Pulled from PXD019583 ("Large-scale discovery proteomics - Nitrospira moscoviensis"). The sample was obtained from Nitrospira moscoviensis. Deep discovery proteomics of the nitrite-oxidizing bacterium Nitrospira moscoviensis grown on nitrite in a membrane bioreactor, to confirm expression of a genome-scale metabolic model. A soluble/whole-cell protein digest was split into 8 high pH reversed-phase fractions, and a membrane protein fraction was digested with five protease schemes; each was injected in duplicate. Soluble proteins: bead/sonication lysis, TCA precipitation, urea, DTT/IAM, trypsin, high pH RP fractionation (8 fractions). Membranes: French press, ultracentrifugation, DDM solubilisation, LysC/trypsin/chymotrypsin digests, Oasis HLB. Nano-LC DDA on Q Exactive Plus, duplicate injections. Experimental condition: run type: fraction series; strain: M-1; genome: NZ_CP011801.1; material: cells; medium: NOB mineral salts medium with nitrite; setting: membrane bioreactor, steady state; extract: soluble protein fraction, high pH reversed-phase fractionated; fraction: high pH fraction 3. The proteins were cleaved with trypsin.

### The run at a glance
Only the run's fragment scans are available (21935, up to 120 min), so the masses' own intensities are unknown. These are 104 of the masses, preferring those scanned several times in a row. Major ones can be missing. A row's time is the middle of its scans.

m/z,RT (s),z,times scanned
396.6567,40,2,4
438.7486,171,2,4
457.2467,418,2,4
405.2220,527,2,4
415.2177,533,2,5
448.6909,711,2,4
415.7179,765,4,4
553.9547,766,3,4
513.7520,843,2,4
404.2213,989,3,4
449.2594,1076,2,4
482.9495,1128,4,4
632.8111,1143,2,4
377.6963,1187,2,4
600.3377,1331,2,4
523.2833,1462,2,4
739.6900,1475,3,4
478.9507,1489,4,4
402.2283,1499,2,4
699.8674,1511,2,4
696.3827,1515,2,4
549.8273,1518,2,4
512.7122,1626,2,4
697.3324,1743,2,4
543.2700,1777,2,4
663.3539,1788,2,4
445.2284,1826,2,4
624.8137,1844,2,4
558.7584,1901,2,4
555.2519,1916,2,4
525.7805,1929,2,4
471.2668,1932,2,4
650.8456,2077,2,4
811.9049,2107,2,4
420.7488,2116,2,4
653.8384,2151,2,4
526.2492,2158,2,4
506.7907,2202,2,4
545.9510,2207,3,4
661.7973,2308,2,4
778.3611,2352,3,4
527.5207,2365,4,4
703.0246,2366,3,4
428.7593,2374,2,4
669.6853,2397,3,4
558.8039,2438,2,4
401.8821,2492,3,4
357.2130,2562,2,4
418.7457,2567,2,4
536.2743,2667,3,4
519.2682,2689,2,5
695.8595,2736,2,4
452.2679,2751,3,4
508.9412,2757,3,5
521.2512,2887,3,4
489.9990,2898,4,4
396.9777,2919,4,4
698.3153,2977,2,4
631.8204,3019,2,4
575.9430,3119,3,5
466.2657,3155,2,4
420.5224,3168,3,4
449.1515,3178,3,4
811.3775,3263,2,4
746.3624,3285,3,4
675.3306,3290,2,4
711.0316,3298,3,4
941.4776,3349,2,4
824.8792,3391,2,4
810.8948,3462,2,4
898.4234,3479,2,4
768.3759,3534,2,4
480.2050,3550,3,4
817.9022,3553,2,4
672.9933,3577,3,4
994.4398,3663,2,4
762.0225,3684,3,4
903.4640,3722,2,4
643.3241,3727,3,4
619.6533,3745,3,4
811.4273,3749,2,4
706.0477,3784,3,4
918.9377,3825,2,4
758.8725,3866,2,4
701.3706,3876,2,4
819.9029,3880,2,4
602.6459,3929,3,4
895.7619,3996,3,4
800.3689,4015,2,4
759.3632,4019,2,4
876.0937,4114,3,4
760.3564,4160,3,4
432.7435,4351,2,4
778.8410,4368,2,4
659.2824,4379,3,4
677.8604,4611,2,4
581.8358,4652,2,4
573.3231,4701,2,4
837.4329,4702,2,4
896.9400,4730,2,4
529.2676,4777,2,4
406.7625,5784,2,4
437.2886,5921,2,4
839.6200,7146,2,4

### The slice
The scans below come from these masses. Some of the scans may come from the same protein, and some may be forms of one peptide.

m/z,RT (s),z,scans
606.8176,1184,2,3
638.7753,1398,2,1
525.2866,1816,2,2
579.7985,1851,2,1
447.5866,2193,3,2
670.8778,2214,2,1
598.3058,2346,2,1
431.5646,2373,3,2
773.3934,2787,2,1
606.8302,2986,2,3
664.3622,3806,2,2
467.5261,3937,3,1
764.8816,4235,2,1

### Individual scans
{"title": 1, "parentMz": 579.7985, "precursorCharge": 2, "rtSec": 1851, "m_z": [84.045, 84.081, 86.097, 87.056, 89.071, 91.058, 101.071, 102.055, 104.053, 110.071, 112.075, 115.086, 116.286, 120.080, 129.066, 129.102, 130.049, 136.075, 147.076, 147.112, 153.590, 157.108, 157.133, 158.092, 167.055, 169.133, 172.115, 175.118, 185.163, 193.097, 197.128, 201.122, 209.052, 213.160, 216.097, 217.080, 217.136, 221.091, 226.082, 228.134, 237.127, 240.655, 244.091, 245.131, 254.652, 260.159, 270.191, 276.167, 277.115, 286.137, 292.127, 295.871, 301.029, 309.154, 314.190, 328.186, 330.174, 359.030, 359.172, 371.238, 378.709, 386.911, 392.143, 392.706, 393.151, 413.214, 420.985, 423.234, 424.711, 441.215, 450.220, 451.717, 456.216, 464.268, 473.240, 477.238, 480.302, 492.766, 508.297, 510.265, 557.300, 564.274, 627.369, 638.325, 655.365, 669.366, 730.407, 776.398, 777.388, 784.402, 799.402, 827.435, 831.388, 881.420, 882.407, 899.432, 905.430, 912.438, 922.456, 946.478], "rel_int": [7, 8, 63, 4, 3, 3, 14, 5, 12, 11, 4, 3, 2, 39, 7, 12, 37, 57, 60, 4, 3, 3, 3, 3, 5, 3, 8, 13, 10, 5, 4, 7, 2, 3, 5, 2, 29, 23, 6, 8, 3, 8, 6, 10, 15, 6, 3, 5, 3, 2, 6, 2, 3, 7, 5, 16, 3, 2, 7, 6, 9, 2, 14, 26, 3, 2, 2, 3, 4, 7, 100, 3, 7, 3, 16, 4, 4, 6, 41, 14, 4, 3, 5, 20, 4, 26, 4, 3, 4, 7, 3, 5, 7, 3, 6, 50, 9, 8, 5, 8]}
Interpretation: RLTHFEDIQ, probability 0.99
Peak identities:
mz,ion
84.045,Imm-E-H2O
86.097,Imm-L/I
101.071,Imm-Q
102.055,Imm-E
110.071,Imm-H
120.080,Imm-F
129.066,y1-H2O
130.049,y1-NH3
147.076,y1
254.652,b4 2+
260.159,y2
270.191,b2
277.115,FE internal
328.186,b5 2+
371.238,b3
392.143,FED internal
392.706,b6 2+
441.215,b7-H2O 2+
450.220,b7 2+
480.302,a4
508.297,b4
627.369,a5
655.365,b5
784.402,b6
881.420,b7-H2O
882.407,b7-NH3
899.432,b7

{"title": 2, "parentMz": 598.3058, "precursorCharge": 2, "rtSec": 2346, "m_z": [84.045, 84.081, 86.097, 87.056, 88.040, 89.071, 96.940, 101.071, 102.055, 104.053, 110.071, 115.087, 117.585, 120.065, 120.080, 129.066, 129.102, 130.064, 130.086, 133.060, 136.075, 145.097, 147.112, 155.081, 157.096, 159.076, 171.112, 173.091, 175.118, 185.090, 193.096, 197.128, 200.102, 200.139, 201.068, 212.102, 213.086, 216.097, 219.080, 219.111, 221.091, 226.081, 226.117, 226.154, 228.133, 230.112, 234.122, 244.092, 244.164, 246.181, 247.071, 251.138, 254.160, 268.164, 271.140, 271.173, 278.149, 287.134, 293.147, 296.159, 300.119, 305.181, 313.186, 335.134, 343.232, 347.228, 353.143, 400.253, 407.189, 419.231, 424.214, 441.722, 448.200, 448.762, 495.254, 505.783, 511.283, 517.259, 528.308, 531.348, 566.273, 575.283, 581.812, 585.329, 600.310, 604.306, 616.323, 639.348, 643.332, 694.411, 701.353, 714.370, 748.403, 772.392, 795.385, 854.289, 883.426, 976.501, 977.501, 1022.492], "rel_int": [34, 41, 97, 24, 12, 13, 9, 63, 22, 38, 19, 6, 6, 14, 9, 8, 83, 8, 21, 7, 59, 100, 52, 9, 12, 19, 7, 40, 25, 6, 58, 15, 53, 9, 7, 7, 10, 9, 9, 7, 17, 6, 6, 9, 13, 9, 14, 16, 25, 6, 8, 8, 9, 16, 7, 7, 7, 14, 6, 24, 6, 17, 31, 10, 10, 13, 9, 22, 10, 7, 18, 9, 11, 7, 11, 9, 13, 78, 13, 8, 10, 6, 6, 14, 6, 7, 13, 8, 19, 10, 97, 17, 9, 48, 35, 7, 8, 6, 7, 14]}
Interpretation: [Gln->pyro-Glu]-QLAQAPRPSSGT, probability 0.99
Peak identities:
mz,ion
84.045,a1
86.097,Imm-L/I
101.071,Imm-Q
102.055,y1-H2O
120.065,y1
159.076,y2-H2O
197.128,a2
268.164,a3
271.140,AQA internal
278.149,b3-H2O
296.159,b3
313.186,LAQ internal
407.189,b4-NH3
424.214,b4
441.722,y9-H2O 2+
448.200,y5
495.254,b5
575.283,b6-NH3
604.306,y6
701.353,y7
748.403,b7
772.392,y8
883.426,y9-NH3

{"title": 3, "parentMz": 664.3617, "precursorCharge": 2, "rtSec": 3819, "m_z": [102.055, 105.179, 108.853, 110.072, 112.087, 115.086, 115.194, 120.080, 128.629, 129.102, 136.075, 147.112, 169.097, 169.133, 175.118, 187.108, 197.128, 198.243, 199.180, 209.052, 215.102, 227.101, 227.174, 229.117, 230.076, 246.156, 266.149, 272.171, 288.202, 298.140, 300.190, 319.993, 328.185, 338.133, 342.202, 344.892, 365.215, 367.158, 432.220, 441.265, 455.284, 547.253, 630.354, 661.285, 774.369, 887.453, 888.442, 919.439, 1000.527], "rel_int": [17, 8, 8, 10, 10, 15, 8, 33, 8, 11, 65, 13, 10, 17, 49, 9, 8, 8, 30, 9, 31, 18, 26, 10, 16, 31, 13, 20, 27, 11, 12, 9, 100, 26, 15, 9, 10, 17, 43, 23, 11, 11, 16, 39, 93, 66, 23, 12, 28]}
Interpretation: VDILIINDGEAR, probability 0.99
Peak identities:
mz,ion
102.055,Imm-E
112.087,Imm-R-NH3
175.118,y1
187.108,a2
199.180,IL-CO internal
215.102,b2
227.174,IL internal
229.117,DI internal
230.076,ND internal
246.156,y2
300.190,a3
328.185,b3
342.202,DIL internal
432.220,y4
441.265,b4
455.284,DILI internal
547.253,y5
661.285,y6
774.369,y7
887.453,y8
1000.527,y9

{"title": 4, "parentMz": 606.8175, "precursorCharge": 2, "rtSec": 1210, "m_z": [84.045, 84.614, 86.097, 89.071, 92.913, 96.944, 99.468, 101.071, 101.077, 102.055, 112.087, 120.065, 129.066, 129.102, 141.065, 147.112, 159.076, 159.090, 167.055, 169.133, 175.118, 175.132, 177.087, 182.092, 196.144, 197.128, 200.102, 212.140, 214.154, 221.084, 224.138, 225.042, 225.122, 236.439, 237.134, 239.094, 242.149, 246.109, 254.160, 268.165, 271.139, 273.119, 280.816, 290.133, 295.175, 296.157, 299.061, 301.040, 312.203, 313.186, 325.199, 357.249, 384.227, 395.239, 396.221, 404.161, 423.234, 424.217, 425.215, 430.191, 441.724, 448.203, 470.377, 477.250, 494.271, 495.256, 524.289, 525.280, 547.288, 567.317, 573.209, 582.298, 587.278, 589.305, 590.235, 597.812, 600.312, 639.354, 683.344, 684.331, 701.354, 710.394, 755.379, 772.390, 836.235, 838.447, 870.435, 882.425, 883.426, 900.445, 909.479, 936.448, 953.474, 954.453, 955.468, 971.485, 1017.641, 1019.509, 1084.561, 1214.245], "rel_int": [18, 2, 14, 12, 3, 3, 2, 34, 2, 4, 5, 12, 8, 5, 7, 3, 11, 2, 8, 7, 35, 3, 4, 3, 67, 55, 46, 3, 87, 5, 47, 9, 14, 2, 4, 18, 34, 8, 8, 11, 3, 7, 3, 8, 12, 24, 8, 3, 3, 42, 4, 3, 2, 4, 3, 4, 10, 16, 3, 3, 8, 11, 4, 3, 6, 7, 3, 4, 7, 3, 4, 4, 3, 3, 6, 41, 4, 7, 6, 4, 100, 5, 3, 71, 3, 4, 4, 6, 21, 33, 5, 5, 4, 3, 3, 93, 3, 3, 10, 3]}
Compared with scan 2, the neutral mass is about 17.02 Da heavier. The peaks in common include that scan's y1, y5, y7 and y8. Moved by the same mass: that scan's b3 to 313.186.
Interpretation: QLAQAPRPSSGT, probability 0.99
Peak identities:
mz,ion
84.045,Imm-Q-NH3
86.097,Imm-L/I
101.071,a1
102.055,y1-H2O
112.087,Imm-R-NH3
120.065,y1
159.076,y2-H2O
177.087,y2
200.102,AQ internal
214.154,a2
224.138,b2-H2O
225.122,b2-NH3
242.149,b2
246.109,y3-H2O
254.160,PR internal
271.139,AQA internal
295.175,b3-H2O
296.157,b3-NH3
313.186,b3
325.199,APR internal
423.234,b4-H2O
424.217,b4-NH3
430.191,y5-H2O
441.724,y9-H2O 2+
448.203,y5
494.271,b5-H2O
495.256,b5-NH3
547.288,b11 2+
582.298,PRPSSG internal
587.278,y6-NH3
597.812,precursor-H2O 2+
683.344,y7-H2O
684.331,y7-NH3
701.354,y7
772.390,y8
883.426,y9-NH3
900.445,y9
953.474,y10-H2O
954.453,y10-NH3
971.485,y10
1084.561,y11

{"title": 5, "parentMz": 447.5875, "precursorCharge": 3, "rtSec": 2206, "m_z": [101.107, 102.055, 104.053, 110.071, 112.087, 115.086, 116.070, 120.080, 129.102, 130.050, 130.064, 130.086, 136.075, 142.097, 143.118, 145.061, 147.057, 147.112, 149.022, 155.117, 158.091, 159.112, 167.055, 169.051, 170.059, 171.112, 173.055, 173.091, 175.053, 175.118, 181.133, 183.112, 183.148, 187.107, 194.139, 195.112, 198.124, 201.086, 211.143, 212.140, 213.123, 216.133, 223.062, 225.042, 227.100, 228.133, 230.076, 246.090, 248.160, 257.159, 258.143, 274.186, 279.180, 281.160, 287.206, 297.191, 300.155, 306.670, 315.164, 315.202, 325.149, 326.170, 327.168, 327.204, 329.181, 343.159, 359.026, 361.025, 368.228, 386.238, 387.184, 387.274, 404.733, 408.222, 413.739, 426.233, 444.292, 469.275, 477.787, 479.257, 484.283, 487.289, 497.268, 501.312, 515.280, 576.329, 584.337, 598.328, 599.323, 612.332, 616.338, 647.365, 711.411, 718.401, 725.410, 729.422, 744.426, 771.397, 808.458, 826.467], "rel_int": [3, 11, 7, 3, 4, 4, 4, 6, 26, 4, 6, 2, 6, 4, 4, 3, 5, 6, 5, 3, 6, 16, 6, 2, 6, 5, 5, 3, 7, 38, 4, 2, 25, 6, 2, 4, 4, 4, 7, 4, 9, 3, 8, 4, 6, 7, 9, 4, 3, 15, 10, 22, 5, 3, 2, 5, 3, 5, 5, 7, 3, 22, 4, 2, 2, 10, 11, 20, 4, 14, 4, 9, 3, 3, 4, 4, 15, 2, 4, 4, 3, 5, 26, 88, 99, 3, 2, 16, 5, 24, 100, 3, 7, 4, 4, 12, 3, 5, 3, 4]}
Interpretation: KSVAEPLDGGLVR, probability 0.99
Peak identities:
mz,ion
101.107,a1
102.055,Imm-E
112.087,Imm-R-NH3
143.118,VA-CO internal
145.061,DG-CO internal
158.091,y1-NH3
159.112,SV-CO internal
171.112,VA internal
173.055,DG internal
173.091,AE-CO internal
175.118,y1
183.148,PL-CO internal
187.107,SV internal
194.139,y3 2+
198.124,b2-H2O
201.086,AE internal
211.143,PL internal
216.133,b2
227.100,EP internal
228.133,GGL internal
230.076,DGG internal
257.159,y2-NH3
258.143,b5 2+
274.186,y2
287.206,a3
297.191,b3-H2O
300.155,VAE internal
306.670,b6 2+
315.202,b3
326.170,PLD internal
343.159,LDGG internal
368.228,b4-H2O
386.238,b4
387.184,SVAE internal
387.274,y3
404.733,y8-H2O 2+
413.739,y8 2+
444.292,y4
484.283,y5-NH3
497.268,b5-H2O
501.312,y5
515.280,b5
584.337,a6
598.328,y6-H2O
612.332,b6
616.338,y6
711.411,y7-H2O
725.410,b7
729.422,y7
808.458,y8-H2O
826.467,y8

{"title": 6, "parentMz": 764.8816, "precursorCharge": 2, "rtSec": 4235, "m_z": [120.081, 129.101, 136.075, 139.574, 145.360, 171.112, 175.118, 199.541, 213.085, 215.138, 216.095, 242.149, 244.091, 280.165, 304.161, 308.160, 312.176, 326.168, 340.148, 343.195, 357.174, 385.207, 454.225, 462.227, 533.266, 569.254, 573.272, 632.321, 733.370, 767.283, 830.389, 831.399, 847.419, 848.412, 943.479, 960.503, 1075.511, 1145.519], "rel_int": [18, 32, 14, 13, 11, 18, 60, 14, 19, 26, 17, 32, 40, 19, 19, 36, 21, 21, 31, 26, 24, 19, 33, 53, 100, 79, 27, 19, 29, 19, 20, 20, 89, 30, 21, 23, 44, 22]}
Interpretation: [Gln->pyro-Glu]-QTLQDLNTVAGTER, probability 0.99
Peak identities:
mz,ion
171.112,VA internal
175.118,y1
213.085,b2
215.138,TL internal
216.095,NT internal
242.149,LQ internal
244.091,QD internal
304.161,y2
308.160,b3-H2O
326.168,b3
343.195,TLQ internal
357.174,LQD internal
454.225,b4
462.227,y4
533.266,y5
569.254,b5
830.389,y8-NH3
831.399,y8-NH3 isotope
847.419,y8
943.479,y9-NH3
960.503,y9

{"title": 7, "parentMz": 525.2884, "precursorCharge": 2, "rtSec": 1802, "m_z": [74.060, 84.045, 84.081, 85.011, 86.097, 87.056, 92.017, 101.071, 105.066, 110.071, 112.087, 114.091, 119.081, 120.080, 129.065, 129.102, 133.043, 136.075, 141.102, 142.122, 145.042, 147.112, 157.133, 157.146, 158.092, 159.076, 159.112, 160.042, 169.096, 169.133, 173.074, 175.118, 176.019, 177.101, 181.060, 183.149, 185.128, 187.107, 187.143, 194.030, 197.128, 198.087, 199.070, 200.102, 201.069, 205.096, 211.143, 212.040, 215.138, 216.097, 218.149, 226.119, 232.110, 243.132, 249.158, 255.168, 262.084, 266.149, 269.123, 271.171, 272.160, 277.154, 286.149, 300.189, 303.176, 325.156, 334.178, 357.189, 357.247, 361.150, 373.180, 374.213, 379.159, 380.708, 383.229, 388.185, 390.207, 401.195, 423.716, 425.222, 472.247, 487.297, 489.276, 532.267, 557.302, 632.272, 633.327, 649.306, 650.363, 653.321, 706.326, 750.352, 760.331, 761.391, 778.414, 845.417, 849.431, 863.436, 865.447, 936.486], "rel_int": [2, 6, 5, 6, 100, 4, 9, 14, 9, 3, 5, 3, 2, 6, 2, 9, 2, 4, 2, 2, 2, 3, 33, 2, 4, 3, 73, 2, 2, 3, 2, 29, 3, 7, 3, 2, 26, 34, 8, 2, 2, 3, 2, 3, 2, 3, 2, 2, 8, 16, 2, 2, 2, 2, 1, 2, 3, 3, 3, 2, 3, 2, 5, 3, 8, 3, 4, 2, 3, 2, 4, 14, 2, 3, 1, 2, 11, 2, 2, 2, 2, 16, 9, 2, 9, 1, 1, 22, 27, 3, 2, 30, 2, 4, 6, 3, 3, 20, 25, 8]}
Interpretation: LASQYLAQR, probability 0.99
Peak identities:
mz,ion
84.045,Imm-Q-NH3
86.097,Imm-L/I
101.071,Imm-Q
112.087,Imm-R-NH3
136.075,Imm-Y
157.133,a2
158.092,y1-NH3
159.076,AS internal
175.118,y1
185.128,b2
198.087,SQ-H2O internal
200.102,AQ internal
216.097,SQ internal
249.158,YL-CO internal
272.160,b3
277.154,YL internal
286.149,y2-NH3
303.176,y2
357.189,y3-NH3
361.150,SQY-H2O internal
374.213,y3
379.159,SQY internal
487.297,y4
633.327,y5-NH3
650.363,y5
761.391,y6-NH3
778.414,y6
865.447,y7
936.486,y8

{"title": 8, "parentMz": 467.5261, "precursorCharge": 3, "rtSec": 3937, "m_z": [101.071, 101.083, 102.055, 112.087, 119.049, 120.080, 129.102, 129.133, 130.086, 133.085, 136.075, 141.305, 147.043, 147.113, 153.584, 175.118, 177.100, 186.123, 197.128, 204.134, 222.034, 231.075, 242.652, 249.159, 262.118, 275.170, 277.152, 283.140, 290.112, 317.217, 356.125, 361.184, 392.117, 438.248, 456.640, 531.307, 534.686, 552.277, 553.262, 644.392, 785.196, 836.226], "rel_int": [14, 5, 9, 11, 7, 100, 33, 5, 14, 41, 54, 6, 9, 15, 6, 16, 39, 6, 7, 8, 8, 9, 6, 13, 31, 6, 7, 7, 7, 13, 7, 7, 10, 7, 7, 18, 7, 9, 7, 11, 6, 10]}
Interpretation: no reliable match

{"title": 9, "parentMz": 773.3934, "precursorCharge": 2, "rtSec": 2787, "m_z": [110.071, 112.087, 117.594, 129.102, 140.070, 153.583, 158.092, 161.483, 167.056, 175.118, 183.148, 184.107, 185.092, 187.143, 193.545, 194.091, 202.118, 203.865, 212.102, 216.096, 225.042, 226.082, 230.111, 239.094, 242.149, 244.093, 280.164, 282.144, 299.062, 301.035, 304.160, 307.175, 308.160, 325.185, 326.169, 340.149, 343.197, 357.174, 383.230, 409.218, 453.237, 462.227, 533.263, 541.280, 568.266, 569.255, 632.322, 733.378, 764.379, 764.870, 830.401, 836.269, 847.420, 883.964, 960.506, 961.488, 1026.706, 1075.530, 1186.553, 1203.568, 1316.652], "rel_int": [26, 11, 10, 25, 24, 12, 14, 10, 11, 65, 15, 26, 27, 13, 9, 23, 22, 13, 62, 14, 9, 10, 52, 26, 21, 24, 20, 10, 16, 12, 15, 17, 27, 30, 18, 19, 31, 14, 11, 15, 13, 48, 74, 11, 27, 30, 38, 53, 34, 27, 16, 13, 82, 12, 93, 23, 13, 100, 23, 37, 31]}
Compared with scan 6, the neutral mass is about 17.02 Da heavier. The peaks in common include that scan's y1, y2, y4, y5, y8 and y9. Moved by the same mass: that scan's b2 to 230.111, b3 to 343.197.
Interpretation: QTLQDLNTVAGTER, probability 0.99
Peak identities:
mz,ion
112.087,Imm-R-NH3
158.092,y1-NH3
175.118,y1
202.118,a2
212.102,b2-H2O
216.096,NT internal
230.111,b2
242.149,LQ internal
244.093,QD internal
304.160,y2
325.185,b3-H2O
326.169,b3-NH3
343.197,b3
357.174,LQD internal
462.227,y4
533.263,y5
568.266,b5-H2O
569.255,b5-NH3
733.378,y7
764.379,precursor-H2O 2+
830.401,y8-NH3
847.420,y8
960.506,y9
1075.530,y10
1186.553,y11-NH3

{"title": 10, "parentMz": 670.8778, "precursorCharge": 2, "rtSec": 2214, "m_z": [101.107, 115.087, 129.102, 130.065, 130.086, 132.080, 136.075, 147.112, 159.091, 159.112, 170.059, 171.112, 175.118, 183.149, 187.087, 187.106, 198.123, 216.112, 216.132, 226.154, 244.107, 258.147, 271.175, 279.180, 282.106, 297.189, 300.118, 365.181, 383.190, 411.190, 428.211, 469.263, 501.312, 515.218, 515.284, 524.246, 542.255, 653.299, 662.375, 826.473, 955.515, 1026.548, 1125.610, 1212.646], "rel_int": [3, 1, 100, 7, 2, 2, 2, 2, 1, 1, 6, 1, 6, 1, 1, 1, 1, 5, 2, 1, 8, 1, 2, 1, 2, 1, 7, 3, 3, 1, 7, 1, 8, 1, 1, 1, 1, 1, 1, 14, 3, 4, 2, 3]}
The same neutral mass as scan 5, at another charge and at about the same time. The peaks in common include scan 5's b2, b5, y1, y5 and y8.
Interpretation: KSVAEPLDGGLVR, probability 0.99
Peak identities:
mz,ion
101.107,a1
175.118,y1
198.123,b2-H2O
216.132,b2
297.189,b3-H2O
383.190,PLDG internal
469.263,y9-H2O 2+
501.312,y5
515.284,b5
826.473,y8
955.515,y9
1026.548,y10
1125.610,y11
1212.646,y12

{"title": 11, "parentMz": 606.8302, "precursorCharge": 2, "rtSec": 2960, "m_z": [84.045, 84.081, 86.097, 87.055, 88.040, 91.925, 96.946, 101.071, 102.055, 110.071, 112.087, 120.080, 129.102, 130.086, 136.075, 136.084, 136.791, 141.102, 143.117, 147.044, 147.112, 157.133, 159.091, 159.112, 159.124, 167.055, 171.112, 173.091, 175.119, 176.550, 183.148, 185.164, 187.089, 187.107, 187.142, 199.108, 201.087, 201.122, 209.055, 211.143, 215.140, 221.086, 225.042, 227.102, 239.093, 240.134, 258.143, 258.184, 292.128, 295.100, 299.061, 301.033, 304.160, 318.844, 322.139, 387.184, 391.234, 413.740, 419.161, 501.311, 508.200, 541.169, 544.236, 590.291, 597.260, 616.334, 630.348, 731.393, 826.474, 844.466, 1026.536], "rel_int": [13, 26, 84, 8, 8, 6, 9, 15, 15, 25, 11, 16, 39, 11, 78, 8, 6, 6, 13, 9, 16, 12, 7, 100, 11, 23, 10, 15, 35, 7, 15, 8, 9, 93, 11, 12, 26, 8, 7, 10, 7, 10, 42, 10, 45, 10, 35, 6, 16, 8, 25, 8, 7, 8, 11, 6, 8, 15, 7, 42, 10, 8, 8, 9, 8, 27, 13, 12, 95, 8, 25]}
Against scan 5, this peptide measures about 128.09 Da lighter. Shared peaks include scan 5's y1, y5, y6, y8 and y8 2+. Moved by the same mass: scan 5's b3 to 187.107 (b2 here), b4 to 258.143 (b3 here), b5 to 387.184 (b4 here).
Interpretation: SVAEPLDGGLVR, probability 0.99
Peak identities:
mz,ion
84.045,Imm-E-H2O
86.097,Imm-L/I
88.040,Imm-D
102.055,Imm-E
112.087,Imm-R-NH3
159.112,a2
175.119,y1
187.107,b2
240.134,b3-H2O
258.143,b3
387.184,b4
413.740,y8 2+
501.311,y5
616.334,y6
826.474,y8

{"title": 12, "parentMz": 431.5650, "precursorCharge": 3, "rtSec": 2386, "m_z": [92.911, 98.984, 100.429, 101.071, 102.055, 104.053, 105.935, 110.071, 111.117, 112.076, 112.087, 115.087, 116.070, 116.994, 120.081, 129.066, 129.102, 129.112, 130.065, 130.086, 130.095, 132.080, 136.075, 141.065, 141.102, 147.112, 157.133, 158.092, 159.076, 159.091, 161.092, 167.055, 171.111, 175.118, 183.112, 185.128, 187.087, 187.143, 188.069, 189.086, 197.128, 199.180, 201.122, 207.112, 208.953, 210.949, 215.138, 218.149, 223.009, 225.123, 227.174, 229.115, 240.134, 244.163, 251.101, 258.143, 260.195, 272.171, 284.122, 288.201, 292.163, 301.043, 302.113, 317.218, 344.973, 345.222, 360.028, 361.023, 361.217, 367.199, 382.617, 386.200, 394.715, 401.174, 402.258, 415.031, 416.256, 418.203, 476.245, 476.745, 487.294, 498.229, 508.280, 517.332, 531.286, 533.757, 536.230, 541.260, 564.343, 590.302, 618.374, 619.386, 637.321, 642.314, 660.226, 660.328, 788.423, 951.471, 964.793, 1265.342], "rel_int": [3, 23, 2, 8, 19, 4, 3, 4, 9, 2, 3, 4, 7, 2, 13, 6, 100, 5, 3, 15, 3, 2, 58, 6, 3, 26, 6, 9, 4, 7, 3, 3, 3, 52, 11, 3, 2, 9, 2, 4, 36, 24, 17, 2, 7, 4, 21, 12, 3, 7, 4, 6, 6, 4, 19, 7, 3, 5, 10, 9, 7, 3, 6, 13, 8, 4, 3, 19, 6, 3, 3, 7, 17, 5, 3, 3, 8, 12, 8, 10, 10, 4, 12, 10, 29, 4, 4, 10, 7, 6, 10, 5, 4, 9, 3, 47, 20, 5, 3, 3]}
Interpretation: ILDYKEIQDR, probability 0.99
Peak identities:
mz,ion
101.071,Imm-Q
102.055,Imm-E
112.087,Imm-R-NH3
129.112,Imm-R
136.075,Imm-Y
158.092,y1-NH3
175.118,y1
199.180,a2
227.174,b2
386.200,y6-NH3 2+
394.715,y6 2+
401.174,y3-NH3
418.203,y3
476.245,y7 2+
531.286,y4
533.757,y8 2+
536.230,DYKE internal
590.302,y9 2+
642.314,y5-H2O
660.328,y5
788.423,y6

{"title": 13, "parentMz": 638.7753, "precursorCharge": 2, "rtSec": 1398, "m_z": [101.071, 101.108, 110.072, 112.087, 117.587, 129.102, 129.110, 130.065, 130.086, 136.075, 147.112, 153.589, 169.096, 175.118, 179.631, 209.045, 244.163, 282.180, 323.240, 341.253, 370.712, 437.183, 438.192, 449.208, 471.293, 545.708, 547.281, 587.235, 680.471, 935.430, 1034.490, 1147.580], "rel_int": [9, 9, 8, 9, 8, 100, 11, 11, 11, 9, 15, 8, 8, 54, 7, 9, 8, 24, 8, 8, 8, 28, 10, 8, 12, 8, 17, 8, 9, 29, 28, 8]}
Interpretation: no confident match

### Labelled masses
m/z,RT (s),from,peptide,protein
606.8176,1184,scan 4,QLAQAPRPSSGT,Uncharacterized protein (A0A0K2G8L4)
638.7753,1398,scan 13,not assigned,-
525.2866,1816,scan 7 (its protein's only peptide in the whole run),LASQYLAQR,UPF0102 protein NITMOv2_3562 (A0A0K2GGJ5) (rests on one peptide)
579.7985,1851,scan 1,RLTHFEDIQ,"Putative Carbohydrate/purine kinase, PfkB family (A0A0K2GGL4)"
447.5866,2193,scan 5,KSVAEPLDGGLVR,Uncharacterized protein (A0A0K2G6W1)
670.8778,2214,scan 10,KSVAEPLDGGLVR,Uncharacterized protein (A0A0K2G6W1)
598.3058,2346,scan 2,[Gln->pyro-Glu]-QLAQAPRPSSGT,Uncharacterized protein (A0A0K2G8L4)
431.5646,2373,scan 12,ILDYKEIQDR,"Putative Carbohydrate/purine kinase, PfkB family (A0A0K2GGL4)"
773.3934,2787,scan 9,QTLQDLNTVAGTER,Uncharacterized protein (A0A0K2G8L4)
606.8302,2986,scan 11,SVAEPLDGGLVR,Uncharacterized protein (A0A0K2G6W1)
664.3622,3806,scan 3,VDILIINDGEAR,"Putative Carbohydrate/purine kinase, PfkB family (A0A0K2GGL4)"
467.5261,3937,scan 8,not assigned,-
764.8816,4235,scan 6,[Gln->pyro-Glu]-QTLQDLNTVAGTER,Uncharacterized protein (A0A0K2G8L4)

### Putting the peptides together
- Scans 1, 3 and 12: 3 peptides of Putative Carbohydrate/purine kinase, PfkB family (NITMOv2_3689, A0A0K2GGL4). These scans cover residues 165-176, 281-290 and 296-304 of its 304 residues.
- Scans 2, 4, 6 and 9: 2 peptides of Uncharacterized protein (NITMOv2_0486, A0A0K2G8L4). These scans cover residues 25-38 and 96-107 of its 107 residues.
- Scans 5, 10 and 11: 2 peptides of Uncharacterized protein (NITMOv2_0249, A0A0K2G6W1). These scans cover residues 46-58 of its 86 residues.